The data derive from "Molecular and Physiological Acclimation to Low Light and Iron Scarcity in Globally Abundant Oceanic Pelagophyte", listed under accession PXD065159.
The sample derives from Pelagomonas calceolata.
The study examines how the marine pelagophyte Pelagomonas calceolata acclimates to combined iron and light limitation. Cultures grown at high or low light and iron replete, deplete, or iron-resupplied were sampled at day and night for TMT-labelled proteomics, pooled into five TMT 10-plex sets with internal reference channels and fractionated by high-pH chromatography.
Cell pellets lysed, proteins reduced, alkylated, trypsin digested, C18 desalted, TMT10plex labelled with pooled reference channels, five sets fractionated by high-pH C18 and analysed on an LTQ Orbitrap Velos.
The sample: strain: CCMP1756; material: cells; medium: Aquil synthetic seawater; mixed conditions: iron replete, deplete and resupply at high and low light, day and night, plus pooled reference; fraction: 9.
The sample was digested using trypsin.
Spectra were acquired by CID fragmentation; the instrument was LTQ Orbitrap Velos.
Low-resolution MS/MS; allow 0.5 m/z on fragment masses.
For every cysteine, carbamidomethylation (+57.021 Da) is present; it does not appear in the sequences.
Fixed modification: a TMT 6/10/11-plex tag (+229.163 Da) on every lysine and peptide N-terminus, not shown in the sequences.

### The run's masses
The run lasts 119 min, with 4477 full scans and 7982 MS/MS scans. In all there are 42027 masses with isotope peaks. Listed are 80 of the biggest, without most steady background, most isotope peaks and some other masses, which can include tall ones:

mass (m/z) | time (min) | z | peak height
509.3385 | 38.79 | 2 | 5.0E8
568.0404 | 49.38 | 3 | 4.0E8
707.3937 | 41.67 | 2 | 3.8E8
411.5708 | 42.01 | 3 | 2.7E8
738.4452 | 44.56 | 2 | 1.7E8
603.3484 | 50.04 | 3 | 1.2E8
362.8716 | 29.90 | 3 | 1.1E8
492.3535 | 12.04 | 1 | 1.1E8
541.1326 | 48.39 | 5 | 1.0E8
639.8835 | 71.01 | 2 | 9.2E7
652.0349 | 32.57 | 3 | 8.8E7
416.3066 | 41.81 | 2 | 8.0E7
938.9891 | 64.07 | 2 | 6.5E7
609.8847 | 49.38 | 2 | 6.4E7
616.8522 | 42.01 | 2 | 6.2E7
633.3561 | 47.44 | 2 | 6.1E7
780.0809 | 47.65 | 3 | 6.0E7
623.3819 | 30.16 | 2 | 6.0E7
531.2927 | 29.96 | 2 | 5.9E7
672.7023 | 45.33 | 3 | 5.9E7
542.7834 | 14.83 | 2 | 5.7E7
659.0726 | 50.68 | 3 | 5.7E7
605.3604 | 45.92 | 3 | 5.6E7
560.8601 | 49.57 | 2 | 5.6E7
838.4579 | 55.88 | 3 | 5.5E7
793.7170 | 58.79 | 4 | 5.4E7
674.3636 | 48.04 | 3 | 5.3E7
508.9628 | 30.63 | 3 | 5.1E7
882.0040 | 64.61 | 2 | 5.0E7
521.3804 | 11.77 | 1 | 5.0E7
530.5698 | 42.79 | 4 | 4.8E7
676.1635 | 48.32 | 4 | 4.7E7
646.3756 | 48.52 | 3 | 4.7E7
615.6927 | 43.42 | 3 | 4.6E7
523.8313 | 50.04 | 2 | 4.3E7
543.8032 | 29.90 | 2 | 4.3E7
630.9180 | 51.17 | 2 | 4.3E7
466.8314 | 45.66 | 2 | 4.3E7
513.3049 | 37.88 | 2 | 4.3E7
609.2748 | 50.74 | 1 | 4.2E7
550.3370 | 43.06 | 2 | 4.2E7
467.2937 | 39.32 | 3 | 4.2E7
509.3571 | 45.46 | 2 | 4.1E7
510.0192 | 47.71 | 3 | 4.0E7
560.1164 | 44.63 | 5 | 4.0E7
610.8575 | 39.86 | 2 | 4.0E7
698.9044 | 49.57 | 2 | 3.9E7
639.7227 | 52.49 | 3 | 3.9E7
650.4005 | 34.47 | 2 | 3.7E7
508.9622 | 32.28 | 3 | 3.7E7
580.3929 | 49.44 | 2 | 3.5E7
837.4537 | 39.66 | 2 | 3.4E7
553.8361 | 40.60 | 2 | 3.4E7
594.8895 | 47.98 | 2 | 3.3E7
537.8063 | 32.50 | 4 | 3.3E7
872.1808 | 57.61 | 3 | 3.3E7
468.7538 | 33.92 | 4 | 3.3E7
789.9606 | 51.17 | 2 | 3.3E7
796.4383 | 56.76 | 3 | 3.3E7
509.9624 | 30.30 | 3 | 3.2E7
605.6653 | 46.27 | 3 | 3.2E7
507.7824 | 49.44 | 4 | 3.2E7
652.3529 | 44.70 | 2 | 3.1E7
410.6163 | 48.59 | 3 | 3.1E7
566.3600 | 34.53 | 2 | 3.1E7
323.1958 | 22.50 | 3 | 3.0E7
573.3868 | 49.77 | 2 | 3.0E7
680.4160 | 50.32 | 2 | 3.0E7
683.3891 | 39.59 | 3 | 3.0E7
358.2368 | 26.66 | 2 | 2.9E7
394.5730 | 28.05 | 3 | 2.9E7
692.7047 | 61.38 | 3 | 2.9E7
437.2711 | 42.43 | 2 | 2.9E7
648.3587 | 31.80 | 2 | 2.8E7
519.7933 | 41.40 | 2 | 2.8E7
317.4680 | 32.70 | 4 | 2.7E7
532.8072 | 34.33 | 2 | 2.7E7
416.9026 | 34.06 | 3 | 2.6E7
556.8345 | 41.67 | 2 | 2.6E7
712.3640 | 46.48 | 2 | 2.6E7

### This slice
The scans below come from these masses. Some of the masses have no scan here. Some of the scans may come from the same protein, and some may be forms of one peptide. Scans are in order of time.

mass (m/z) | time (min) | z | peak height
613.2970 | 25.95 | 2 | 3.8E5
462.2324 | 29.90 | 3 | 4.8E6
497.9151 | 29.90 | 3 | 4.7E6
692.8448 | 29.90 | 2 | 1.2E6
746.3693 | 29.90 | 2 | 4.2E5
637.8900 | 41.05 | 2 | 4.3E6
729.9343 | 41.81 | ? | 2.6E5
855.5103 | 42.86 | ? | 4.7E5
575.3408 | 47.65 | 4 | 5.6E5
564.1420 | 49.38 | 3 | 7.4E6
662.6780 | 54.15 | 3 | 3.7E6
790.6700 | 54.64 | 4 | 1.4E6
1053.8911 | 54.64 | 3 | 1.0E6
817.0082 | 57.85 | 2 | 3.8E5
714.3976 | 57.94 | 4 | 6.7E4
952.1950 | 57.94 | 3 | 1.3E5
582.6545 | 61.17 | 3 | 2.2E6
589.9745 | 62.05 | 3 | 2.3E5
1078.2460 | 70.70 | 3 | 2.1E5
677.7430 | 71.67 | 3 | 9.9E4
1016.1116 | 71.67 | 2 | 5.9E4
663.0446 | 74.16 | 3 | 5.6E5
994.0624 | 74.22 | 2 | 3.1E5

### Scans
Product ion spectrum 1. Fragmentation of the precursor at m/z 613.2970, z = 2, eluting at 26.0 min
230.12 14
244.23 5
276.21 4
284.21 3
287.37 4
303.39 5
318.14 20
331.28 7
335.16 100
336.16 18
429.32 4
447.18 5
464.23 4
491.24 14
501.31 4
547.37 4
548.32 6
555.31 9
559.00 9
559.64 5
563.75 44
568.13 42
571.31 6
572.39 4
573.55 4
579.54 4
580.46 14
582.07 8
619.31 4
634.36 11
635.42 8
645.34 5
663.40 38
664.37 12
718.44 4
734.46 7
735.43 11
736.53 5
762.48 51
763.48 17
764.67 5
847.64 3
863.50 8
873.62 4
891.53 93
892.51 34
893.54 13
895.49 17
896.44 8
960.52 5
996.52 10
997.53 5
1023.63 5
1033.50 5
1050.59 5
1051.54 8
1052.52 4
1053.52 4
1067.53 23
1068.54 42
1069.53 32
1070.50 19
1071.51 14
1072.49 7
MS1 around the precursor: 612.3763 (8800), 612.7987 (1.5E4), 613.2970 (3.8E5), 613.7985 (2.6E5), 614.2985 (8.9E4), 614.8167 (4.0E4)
Peak annotations: 335.16: y2, 464.23: y3, 634.36: y5, 735.43: y6, 895.49: y7, 331.28: b1, 491.24: b2, 663.40: b4, 762.48: b5, 891.53: b6, 1051.54: b7, 318.14: y2-NH3, 447.18: y3-NH3, 718.44: y6-NH3, 645.34: b4-H2O, 873.62: b6-H2O, 1033.50: b7-H2O, 303.39: a1, 734.46: a5, 863.50: a6, 1023.63: a7, 664.37: b4 M+1, 736.53: y6 M+1, 763.48: b5 M+1, 892.51: b6 M+1, 896.44: y7 M+1, 1052.52: b7 M+1
Peptide: TCTAVECR 99%
Protein: RNA helicase (PCAL00307_LOCUS6261, A0A7S3ZQN2)

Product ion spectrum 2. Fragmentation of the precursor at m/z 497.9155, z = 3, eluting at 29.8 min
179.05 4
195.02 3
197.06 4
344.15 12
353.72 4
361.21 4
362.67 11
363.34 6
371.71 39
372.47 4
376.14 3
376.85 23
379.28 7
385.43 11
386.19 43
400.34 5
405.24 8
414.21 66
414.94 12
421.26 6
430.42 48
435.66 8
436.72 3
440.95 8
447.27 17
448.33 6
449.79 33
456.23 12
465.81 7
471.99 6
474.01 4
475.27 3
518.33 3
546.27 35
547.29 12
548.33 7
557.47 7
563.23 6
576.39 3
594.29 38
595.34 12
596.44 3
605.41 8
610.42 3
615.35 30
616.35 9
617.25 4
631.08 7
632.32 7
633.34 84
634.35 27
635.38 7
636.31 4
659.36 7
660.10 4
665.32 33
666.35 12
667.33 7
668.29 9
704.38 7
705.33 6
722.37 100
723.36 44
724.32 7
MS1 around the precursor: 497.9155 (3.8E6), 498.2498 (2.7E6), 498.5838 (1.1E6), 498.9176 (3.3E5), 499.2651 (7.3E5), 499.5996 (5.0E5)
Peak annotations: 379.28: y3, 594.29: y5, 665.32: y6, 722.37: y7, 430.42: y8^2+, 344.15: b1, 546.27: b3, 633.34: b4, 386.19: b5^2+, 414.21: b6^2+, 449.79: b7^2+, 659.36: b11^2+, 361.21: y3-H2O, 615.35: b4-H2O, 405.24: b6-H2O^2+, 440.95: b7-H2O^2+, 447.27: a2, 518.33: a3, 547.29: b3 M+1, 595.34: y5 M+1, 616.35: b4-H2O M+1, 634.35: b4 M+1, 666.35: y6 M+1, 723.36: y7 M+1
Peptide: NMASHGATNFGR 99%
Protein: Acyl-coenzyme A dehydrogenase (PCAL00307_LOCUS9103, A0A7S3ZTP2)

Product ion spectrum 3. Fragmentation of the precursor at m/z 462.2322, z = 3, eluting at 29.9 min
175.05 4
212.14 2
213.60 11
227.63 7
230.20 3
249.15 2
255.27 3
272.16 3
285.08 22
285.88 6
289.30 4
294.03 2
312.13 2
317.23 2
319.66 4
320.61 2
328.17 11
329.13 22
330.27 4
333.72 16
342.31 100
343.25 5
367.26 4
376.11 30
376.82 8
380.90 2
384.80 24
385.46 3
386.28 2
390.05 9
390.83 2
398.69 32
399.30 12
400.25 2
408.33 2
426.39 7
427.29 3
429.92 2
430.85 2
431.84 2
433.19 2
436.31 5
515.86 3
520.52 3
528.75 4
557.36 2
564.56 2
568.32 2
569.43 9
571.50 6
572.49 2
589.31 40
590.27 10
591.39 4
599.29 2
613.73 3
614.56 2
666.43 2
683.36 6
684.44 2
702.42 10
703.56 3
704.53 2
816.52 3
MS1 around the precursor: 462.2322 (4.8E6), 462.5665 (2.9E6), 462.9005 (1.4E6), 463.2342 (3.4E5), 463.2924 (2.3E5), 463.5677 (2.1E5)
Peak annotations: 175.05: y1, 272.16: y2, 329.13: y3, 589.31: y5, 702.42: y6, 816.52: y7, 317.23: b1, 569.43: b3, 285.08: b3^2+, 683.36: b4, 342.31: b4^2+, 398.69: b5^2+, 528.75: b7^2+, 557.36: b8^2+, 436.31: b2-H2O, 289.30: a1, 426.39: a2, 390.05: b5-H2O^2+ or b5-NH3^2+, 590.27: y5 M+1, 684.44: b4 M+1, 703.56: y6 M+1
Peptide: SHDNLEMGPR 99%
Protein: Acyl-coenzyme A dehydrogenase (PCAL00307_LOCUS9103, A0A7S3ZTP2)

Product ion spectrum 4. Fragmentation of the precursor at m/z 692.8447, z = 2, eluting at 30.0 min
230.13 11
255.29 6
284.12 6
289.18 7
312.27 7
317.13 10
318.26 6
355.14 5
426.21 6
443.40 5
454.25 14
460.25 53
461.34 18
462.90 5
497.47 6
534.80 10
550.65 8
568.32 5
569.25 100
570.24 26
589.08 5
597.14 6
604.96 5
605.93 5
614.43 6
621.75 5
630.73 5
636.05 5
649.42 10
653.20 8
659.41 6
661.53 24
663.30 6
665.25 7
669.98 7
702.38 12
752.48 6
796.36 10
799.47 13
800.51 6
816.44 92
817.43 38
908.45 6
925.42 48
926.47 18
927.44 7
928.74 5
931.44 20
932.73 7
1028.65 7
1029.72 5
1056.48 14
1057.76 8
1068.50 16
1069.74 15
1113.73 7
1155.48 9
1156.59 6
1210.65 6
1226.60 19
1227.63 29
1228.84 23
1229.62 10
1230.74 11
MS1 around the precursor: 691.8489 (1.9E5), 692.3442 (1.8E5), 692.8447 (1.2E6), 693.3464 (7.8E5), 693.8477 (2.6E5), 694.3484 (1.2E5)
Same neutral mass as scan 3, in a different charge state and at about the same time. Recurring here: scan 3's b1, b3, y6 and y7.
Peak annotations: 460.25: y4, 702.38: y6, 816.44: y7, 931.44: y8, 1068.50: y9, 534.80: y9^2+, 317.13: b1, 454.25: b2, 569.25: b3, 796.36: b5, 925.42: b6, 1056.48: b7, 1210.65: b9, 665.25: b4-H2O, 908.45: b6-NH3, 289.18: a1, 426.21: a2, 461.34: y4 M+1, 570.24: b3 M+1, 817.43: y7 M+1, 926.47: b6 M+1
Peptide: SHDNLEMGPR 99%
Protein: Acyl-coenzyme A dehydrogenase (PCAL00307_LOCUS9103, A0A7S3ZTP2)

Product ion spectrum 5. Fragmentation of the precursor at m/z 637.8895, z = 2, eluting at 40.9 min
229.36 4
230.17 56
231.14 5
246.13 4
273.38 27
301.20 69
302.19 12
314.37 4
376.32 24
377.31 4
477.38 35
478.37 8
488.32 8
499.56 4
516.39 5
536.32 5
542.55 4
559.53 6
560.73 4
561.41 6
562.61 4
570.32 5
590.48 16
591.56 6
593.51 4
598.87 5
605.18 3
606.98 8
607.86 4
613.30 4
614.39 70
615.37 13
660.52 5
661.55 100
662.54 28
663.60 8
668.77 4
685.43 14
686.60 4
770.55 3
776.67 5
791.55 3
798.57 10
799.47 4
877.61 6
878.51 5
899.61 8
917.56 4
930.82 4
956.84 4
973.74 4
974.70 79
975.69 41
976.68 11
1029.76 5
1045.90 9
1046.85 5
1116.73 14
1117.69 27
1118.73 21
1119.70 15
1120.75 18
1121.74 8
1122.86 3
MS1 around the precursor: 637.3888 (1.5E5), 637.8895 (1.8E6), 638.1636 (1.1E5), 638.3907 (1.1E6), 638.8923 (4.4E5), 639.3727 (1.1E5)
Peak annotations: 376.32: y1, 477.38: y2, 590.48: y3, 661.55: y4, 776.67: y5, 877.61: y6, 974.70: y7, 301.20: b1, 614.39: b4, 685.43: b5, 798.57: b6, 899.61: b7, 273.38: a1, 770.55: a6, 377.31: y1 M+1, 478.37: y2 M+1, 591.56: y3 M+1, 615.37: b4 M+1, 662.54: y4 M+1, 686.60: b5 M+1, 799.47: b6 M+1, 975.69: y7 M+1
Peptide: APTDALTK 99%
Protein: Acyl-coenzyme A dehydrogenase (PCAL00307_LOCUS9103, A0A7S3ZTP2)

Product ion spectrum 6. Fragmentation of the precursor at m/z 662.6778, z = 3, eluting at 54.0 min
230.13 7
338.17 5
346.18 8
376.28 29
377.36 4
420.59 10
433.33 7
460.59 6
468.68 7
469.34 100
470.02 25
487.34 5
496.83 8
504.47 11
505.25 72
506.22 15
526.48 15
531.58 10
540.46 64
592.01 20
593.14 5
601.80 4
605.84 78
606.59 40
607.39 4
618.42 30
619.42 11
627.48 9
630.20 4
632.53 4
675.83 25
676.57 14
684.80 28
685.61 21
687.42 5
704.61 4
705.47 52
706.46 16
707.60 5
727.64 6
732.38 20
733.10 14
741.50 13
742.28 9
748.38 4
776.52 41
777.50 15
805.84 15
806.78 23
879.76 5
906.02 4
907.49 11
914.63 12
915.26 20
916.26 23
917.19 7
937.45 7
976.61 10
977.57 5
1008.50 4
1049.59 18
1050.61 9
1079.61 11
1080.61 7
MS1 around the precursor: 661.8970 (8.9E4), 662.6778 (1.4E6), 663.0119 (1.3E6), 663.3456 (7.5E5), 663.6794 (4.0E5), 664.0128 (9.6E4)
Peak annotations: 376.28: y1, 505.25: y2, 618.42: y3, 705.47: y4, 776.52: y5, 907.49: y6, 1049.59: y8, 338.17: b3^2+, 937.45: b5, 469.34: b5^2+, 1008.50: b6, 1079.61: b7, 540.46: b7^2+, 605.84: b8^2+, 684.80: b10^2+, 741.50: b11^2+, 805.84: b12^2+, 487.34: y2-H2O, 687.42: y4-H2O, 675.83: b10-H2O^2+, 732.38: b11-H2O^2+, 377.36: y1 M+1, 506.22: y2 M+1, 619.42: y3 M+1, 706.46: y4 M+1, 777.50: y5 M+1, 1050.61: y8 M+1, 1080.61: b7 M+1
Peptide: CREFDAAMASLEK 99%
Protein: CP12 domain-containing protein (PCAL00307_LOCUS1601, A0A7S4E2Y6)

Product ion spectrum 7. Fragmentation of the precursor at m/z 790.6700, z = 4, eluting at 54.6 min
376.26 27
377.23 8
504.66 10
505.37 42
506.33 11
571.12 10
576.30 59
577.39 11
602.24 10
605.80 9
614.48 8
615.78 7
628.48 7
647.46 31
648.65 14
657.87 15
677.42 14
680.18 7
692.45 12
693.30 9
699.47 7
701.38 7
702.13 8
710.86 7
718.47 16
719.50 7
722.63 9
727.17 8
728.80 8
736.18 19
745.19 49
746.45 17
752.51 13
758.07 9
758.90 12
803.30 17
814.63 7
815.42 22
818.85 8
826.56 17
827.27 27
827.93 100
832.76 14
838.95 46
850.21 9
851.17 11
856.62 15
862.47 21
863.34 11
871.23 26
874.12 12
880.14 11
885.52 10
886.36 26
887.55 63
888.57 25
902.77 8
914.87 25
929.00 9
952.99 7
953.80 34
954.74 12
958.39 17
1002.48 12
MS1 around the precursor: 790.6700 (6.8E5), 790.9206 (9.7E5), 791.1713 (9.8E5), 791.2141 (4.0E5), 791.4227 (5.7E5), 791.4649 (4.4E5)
Peak annotations: 376.26: y1, 505.37: y2, 647.46: y4, 718.47: y5, 888.57: y7, 628.48: y12^2+, 827.93: y16^2+, 871.23: y17^2+, 677.42: b4, 887.55: b6, 902.77: b16^2+, 952.99: b17^2+, 746.45: a5, 576.30: y3 or b3, 506.33: y2 M+1, 648.65: y4 M+1, 719.50: y5 M+1
Peptide: FAQTPLPSSSSSSPAETPGAAAAVAAAEK 99%
Protein: CP12 domain-containing protein (PCAL00307_LOCUS1601, A0A7S4E2Y6)

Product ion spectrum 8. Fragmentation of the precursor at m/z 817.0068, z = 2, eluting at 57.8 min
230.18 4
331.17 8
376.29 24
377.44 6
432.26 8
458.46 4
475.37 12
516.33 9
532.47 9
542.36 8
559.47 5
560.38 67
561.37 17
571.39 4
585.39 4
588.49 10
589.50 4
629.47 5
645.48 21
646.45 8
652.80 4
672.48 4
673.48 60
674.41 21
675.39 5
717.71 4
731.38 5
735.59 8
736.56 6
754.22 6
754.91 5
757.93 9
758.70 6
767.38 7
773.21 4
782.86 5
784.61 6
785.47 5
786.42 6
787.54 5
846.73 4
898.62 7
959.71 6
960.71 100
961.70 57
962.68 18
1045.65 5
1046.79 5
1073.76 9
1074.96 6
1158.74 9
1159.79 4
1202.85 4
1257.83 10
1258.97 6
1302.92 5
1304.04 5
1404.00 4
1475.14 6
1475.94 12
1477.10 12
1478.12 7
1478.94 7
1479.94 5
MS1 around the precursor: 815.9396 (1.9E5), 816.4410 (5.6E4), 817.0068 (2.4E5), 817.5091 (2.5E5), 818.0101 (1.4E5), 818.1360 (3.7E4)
Peak annotations: 376.29: y1, 475.37: y2, 588.49: y3, 735.59: y4, 960.71: y6, 1073.76: y7, 1302.92: y9, 331.17: b1, 560.38: b3, 673.48: b4, 898.62: b6, 1045.65: b7, 1158.74: b8, 1257.83: b9, 458.46: y2-NH3, 571.39: y3-NH3, 542.36: b3-H2O, 532.47: a3, 645.48: a4, 377.44: y1 M+1, 561.37: b3 M+1, 589.50: y3 M+1, 674.41: b4 M+1, 961.70: y6 M+1, 1074.96: y7 M+1, 1159.79: b8 M+1, 1258.97: b9 M+1, 1304.04: y9 M+1
Peptide: TTQIPQFLVK 99%
Protein: RNA helicase (PCAL00307_LOCUS6261, A0A7S3ZQN2)

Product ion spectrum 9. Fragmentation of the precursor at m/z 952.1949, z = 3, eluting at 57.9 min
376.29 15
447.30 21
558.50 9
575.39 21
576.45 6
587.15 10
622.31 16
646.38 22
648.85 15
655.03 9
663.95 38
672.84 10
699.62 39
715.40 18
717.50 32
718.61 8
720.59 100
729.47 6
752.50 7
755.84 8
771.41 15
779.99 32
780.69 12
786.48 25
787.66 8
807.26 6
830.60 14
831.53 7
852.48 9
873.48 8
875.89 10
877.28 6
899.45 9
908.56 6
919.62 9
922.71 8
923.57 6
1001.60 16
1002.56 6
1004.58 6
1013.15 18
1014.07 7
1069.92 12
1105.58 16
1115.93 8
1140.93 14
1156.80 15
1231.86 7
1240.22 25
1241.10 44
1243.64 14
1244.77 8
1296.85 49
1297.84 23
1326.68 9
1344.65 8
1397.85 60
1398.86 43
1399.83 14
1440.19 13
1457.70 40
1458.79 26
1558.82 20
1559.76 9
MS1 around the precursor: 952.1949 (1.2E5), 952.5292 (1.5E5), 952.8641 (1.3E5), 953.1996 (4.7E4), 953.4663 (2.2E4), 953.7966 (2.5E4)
Peak annotations: 376.29: y1, 447.30: y2, 575.39: y3, 646.38: y4, 717.50: y5, 830.60: y6, 1296.85: y10, 648.85: y10^2+, 1397.85: y11, 699.62: y11^2+, 755.84: y12^2+, 899.45: y16^2+, 715.40: b5, 786.48: b6, 873.48: b7, 1001.60: b9, 1243.64: b13, 622.31: b13^2+, 1344.65: b14, 672.84: b14^2+, 1457.70: b15, 729.47: b15^2+, 1558.82: b16, 779.99: b16^2+, 1013.15: b20^2+, 1069.92: b21^2+, 1105.58: b22^2+, 1140.93: b23^2+, 1240.22: b25^2+, 1326.68: b14-H2O, 663.95: b14-H2O^2+, 720.59: b15-H2O^2+, 558.50: b11^2+ or y3-NH3, 576.45: y3 M+1, 718.61: y5 M+1, 787.66: b6 M+1, 831.53: y6 M+1, 1002.56: b9 M+1, 1244.77: b13 M+1, 1297.84: y10 M+1, 1398.86: y11 M+1, 1458.79: b15 M+1, 1559.76: b16 M+1
Peptide: DADLAASGAGGGATITPQQLIAAQAK 99%
Protein: Uncharacterized protein (PCAL00307_LOCUS1307, A0A7S3ZK66)

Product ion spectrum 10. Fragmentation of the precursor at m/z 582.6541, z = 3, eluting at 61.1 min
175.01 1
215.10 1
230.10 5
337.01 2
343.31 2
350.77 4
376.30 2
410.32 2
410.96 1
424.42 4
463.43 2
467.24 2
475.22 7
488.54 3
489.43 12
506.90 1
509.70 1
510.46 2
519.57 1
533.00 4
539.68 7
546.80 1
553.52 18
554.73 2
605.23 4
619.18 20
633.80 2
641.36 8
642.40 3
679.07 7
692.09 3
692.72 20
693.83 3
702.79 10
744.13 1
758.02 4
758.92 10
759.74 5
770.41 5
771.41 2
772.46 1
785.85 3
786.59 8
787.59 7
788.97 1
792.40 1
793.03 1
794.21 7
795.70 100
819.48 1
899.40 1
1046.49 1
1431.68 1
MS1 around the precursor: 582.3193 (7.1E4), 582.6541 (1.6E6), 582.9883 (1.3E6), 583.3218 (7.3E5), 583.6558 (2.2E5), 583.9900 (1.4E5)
Peak annotations: 641.36: y5, 770.41: y6, 899.40: y7, 1046.49: y8, 702.79: y9^2+, 343.31: b1, 350.77: b2^2+, 424.42: b3^2+, 553.52: b5^2+, 619.18: b6^2+, 692.72: b7^2+, 758.02: b8^2+, 786.59: b9^2+, 642.40: y5 M+1, 771.41: y6 M+1
Peptide: LKFEEMFMGR 99%
Protein: Acyl-coenzyme A dehydrogenase (PCAL00307_LOCUS9103, A0A7S3ZTP2)

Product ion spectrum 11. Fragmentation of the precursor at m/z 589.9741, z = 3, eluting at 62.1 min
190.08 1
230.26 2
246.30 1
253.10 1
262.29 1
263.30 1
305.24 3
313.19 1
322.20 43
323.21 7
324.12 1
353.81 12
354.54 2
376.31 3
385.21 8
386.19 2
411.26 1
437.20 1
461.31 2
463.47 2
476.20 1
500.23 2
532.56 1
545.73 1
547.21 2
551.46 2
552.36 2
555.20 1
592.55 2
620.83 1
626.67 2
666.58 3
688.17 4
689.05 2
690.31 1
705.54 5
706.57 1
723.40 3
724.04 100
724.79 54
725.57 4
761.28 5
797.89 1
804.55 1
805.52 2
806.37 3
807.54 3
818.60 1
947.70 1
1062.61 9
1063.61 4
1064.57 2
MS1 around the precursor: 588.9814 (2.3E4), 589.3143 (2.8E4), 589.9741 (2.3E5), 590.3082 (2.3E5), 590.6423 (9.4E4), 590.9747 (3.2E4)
Peak annotations: 322.20: y2, 353.81: y5^2+, 705.54: b4, 1062.61: b7, 666.58: b9^2+, 724.04: b10^2+, 305.24: y2-NH3, 706.57: b4 M+1
Peptide: CAMILEDLRDFR 99%
Protein: Aminoglycoside phosphotransferase domain-containing protein (PECAL_1P31300, A0A8J2SAQ7)

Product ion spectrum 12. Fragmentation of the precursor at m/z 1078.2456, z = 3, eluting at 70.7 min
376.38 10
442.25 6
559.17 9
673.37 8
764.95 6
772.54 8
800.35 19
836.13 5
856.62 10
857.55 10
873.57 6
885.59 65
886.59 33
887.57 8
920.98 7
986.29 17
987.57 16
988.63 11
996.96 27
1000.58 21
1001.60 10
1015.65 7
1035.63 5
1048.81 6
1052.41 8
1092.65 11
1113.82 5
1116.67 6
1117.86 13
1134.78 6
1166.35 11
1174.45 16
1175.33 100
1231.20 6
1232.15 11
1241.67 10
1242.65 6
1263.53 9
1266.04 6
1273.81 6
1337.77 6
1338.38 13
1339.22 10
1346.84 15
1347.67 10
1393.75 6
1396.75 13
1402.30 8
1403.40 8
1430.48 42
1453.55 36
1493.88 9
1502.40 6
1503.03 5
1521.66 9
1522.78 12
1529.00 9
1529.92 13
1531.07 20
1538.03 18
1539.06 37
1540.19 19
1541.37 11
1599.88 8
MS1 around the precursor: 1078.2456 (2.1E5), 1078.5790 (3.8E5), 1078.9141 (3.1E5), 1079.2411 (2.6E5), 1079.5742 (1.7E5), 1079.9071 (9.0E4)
Peak annotations: 442.25: y4, 772.54: y7, 885.59: y8, 1000.58: y9, 1113.82: y10, 1241.67: y11, 800.35: y12^2+, 856.62: y13^2+, 920.98: y14^2+, 1402.30: y22^2+, 673.37: b4, 873.57: b6, 987.57: b7, 1134.78: b8, 1263.53: b9, 1521.66: b11, 996.96: b13^2+, 1231.20: b17^2+, 1346.84: b19^2+, 1529.92: b23^2+, 1116.67: b8-H2O, 886.59: y8 M+1, 988.63: b7 M+1, 1001.60: y9 M+1, 1242.65: y11 M+1
Peptide: VTENSLNFEEELKQIDICAVGPLR 99%
Protein: Uncharacterized protein (PECAL_1P13870, A0A8J2S4H0)

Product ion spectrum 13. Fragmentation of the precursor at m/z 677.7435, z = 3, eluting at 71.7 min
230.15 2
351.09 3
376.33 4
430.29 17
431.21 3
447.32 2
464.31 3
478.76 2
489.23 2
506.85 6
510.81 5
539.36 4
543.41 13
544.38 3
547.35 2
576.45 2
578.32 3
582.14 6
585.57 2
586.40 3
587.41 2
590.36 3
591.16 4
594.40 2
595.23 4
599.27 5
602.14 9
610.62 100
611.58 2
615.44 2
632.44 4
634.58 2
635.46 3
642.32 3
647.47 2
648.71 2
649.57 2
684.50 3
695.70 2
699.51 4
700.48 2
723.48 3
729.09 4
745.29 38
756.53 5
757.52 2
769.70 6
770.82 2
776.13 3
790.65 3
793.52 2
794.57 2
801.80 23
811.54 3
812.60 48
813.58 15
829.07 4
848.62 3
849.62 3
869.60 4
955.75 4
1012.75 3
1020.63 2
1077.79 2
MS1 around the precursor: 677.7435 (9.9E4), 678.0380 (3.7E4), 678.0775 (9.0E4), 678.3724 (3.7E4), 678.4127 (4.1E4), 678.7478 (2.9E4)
Peak annotations: 430.29: y4, 543.41: y5, 756.53: y7, 869.60: y8, 610.62: y12^2+, 723.48: y14^2+, 586.40: b4, 699.51: b5, 812.60: b6, 745.29: b13^2+, 801.80: b14^2+, 602.14: y12-NH3^2+, 431.21: y4 M+1, 544.38: y5 M+1, 700.48: b5 M+1, 757.52: y7 M+1, 813.58: b6 M+1
Peptide: LADGLLPPGVLNVIPASR 90%
Protein: Succinate-semialdehyde dehydrogenase, mitochondrial (PCAL00307_LOCUS549, A0A7S4E212)

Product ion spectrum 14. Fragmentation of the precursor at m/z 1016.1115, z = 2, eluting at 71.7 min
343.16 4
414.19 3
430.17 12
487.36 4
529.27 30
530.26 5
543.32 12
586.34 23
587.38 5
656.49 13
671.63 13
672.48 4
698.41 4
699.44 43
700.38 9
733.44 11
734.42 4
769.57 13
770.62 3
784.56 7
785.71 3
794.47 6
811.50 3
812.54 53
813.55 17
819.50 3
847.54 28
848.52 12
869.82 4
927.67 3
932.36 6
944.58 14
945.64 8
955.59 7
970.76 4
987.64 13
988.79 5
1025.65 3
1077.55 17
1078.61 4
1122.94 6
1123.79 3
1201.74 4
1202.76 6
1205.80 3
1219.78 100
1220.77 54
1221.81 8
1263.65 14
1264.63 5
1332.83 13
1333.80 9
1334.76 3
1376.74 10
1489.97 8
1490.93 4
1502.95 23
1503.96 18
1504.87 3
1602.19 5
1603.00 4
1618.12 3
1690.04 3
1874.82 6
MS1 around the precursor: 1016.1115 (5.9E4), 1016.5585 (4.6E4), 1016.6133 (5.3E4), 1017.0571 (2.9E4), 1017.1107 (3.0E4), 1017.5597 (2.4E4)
The same neutral mass as scan 13, in a different charge state and at about the same time. The peaks in common include scan 13's b4, b5, b6, y4 and y5.
Peak annotations: 430.17: y4, 543.32: y5, 1025.65: y10, 1219.78: y12, 1332.83: y13, 1502.95: y15, 343.16: b1, 414.19: b2, 529.27: b3, 586.34: b4, 699.44: b5, 812.54: b6, 1602.19: b14, 1201.74: y12-H2O, 1202.76: y12-NH3, 794.47: b6-H2O, 784.56: a6, 530.26: b3 M+1, 587.38: b4 M+1, 700.38: b5 M+1, 813.55: b6 M+1, 1220.77: y12 M+1, 1333.80: y13 M+1, 1503.96: y15 M+1, 1603.00: b14 M+1
Peptide: LADGLLPPGVLNVIPASR 99%
Protein: Succinate-semialdehyde dehydrogenase, mitochondrial (PCAL00307_LOCUS549, A0A7S4E212)

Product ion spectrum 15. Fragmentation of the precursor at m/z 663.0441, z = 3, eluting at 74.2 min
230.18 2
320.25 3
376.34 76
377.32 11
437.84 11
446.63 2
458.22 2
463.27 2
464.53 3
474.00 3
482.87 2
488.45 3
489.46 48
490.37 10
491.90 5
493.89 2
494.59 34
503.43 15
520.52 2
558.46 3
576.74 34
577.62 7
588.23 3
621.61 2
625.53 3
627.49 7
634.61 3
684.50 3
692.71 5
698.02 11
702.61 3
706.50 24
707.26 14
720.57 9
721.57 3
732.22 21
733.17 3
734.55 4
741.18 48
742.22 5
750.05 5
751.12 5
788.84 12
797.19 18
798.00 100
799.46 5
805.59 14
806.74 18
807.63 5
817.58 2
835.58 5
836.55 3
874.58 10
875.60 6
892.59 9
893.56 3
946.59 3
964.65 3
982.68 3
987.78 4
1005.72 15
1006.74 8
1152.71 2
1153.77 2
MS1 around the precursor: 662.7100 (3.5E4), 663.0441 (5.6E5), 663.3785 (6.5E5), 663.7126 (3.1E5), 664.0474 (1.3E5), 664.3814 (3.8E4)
Peak annotations: 376.34: y1, 489.46: y2, 720.57: y5, 835.58: y6, 982.68: y7, 491.90: y7^2+, 627.49: y10^2+, 798.00: y13^2+, 734.55: b4, 805.59: b5, 892.59: b6, 1005.72: b7, 503.43: b7^2+, 1152.71: b8, 634.61: b9^2+, 750.05: b12^2+, 806.74: b13^2+, 558.46: y3-H2O, 702.61: y5-H2O, 817.58: y6-H2O, 964.65: y7-H2O, 488.45: b2-H2O, 874.58: b6-H2O, 494.59: b7-H2O^2+, 576.74: b8^2+ or y3, 706.50: b11^2+ or a4, 741.18: b12-H2O^2+ or y12^2+, 377.32: y1 M+1, 490.37: y2 M+1, 721.57: y5 M+1, 836.55: y6 M+1, 875.60: b6-H2O M+1, 893.56: b6 M+1, 1006.74: b7 M+1
Peptide: YLDIASIFDGSSLK 99%
Protein: Uncharacterized protein (PECAL_1P13870, A0A8J2S4H0)

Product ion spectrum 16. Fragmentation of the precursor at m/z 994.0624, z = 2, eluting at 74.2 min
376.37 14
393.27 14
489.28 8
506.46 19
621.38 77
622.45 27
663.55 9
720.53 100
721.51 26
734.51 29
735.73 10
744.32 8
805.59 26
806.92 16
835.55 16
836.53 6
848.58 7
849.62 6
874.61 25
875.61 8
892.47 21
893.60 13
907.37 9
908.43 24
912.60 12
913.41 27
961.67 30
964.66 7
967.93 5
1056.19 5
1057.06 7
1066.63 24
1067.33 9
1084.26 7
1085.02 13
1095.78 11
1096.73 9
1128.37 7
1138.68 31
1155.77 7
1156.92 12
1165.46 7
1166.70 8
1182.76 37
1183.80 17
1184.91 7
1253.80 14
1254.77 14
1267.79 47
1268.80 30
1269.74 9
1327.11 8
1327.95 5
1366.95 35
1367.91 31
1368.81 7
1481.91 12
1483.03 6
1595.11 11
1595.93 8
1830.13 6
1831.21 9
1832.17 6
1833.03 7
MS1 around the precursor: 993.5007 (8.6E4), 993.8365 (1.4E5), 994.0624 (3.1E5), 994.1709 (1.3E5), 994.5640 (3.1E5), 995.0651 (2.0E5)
Same neutral mass as scan 15, in a different charge state and at about the same time. The peaks in common include that scan's b4, b5, b6, y1, y5 and y6.
Peak annotations: 376.37: y1, 663.55: y4, 720.53: y5, 835.55: y6, 1095.78: y8, 1182.76: y9, 1253.80: y10, 1366.95: y11, 1481.91: y12, 1595.11: y13, 393.27: b1, 506.46: b2, 621.38: b3, 734.51: b4, 805.59: b5, 892.47: b6, 1267.79: b9, 964.66: y7-H2O, 874.61: b6-H2O, 622.45: b3 M+1, 721.51: y5 M+1, 836.53: y6 M+1, 875.61: b6-H2O M+1, 893.60: b6 M+1, 1096.73: y8 M+1, 1183.80: y9 M+1, 1268.80: b9 M+1, 1367.91: y11 M+1, 1483.03: y12 M+1, 1595.93: y13 M+1
Peptide: YLDIASIFDGSSLK 99%
Protein: Uncharacterized protein (PECAL_1P13870, A0A8J2S4H0)

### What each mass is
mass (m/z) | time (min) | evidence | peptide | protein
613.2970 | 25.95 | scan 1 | TCTAVECR | RNA helicase (A0A7S3ZQN2)
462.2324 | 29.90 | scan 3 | SHDNLEMGPR | Acyl-coenzyme A dehydrogenase (A0A7S3ZTP2)
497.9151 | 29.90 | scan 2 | NMASHGATNFGR | Acyl-coenzyme A dehydrogenase (A0A7S3ZTP2)
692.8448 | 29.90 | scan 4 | SHDNLEMGPR | Acyl-coenzyme A dehydrogenase (A0A7S3ZTP2)
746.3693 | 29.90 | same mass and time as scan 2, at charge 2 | NMASHGATNFGR | Acyl-coenzyme A dehydrogenase (A0A7S3ZTP2)
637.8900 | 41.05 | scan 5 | APTDALTK | Acyl-coenzyme A dehydrogenase (A0A7S3ZTP2)
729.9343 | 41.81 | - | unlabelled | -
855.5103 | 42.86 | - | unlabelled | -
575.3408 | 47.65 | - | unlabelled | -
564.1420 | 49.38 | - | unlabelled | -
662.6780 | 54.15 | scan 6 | CREFDAAMASLEK | CP12 domain-containing protein (A0A7S4E2Y6)
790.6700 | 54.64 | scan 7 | FAQTPLPSSSSSSPAETPGAAAAVAAAEK | CP12 domain-containing protein (A0A7S4E2Y6)
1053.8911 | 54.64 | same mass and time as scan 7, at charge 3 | FAQTPLPSSSSSSPAETPGAAAAVAAAEK | CP12 domain-containing protein (A0A7S4E2Y6)
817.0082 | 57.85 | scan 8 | TTQIPQFLVK | RNA helicase (A0A7S3ZQN2)
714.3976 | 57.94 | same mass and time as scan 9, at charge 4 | DADLAASGAGGGATITPQQLIAAQAK | Uncharacterized protein (A0A7S3ZK66)
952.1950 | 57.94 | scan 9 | DADLAASGAGGGATITPQQLIAAQAK | Uncharacterized protein (A0A7S3ZK66)
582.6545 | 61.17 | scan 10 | LKFEEMFMGR | Acyl-coenzyme A dehydrogenase (A0A7S3ZTP2)
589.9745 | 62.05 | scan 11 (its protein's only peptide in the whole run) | CAMILEDLRDFR | Aminoglycoside phosphotransferase domain-containing protein (A0A8J2SAQ7) (rests on one peptide)
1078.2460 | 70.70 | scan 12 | VTENSLNFEEELKQIDICAVGPLR | Uncharacterized protein (A0A8J2S4H0)
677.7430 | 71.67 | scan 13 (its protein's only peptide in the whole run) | LADGLLPPGVLNVIPASR | Succinate-semialdehyde dehydrogenase, mitochondrial (A0A7S4E212) (rests on one peptide)
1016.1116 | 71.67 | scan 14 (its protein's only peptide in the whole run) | LADGLLPPGVLNVIPASR | Succinate-semialdehyde dehydrogenase, mitochondrial (A0A7S4E212) (rests on one peptide)
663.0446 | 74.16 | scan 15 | YLDIASIFDGSSLK | Uncharacterized protein (A0A8J2S4H0)
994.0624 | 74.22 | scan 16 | YLDIASIFDGSSLK | Uncharacterized protein (A0A8J2S4H0)

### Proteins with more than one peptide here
- Scans 1 and 8: 2 peptides of RNA helicase (PCAL00307_LOCUS6261, A0A7S3ZQN2). These scans cover residues 91-100 and 671-678 of its 716 residues.
- Scans 2, 3, 4, 5 and 10: 4 peptides of Acyl-coenzyme A dehydrogenase (PCAL00307_LOCUS9103, A0A7S3ZTP2). These scans cover residues 271-280, 497-508, 562-571 and 657-664 of its 780 residues.
- Scans 6 and 7: 2 peptides of CP12 domain-containing protein (PCAL00307_LOCUS1601, A0A7S4E2Y6). These scans cover residues 116-144 and 192-204 of its 210 residues.
- Scans 12, 15 and 16: 2 peptides of Uncharacterized protein (PECAL_1P13870, A0A8J2S4H0). These scans cover residues 133-146 and 231-254 of its 383 residues.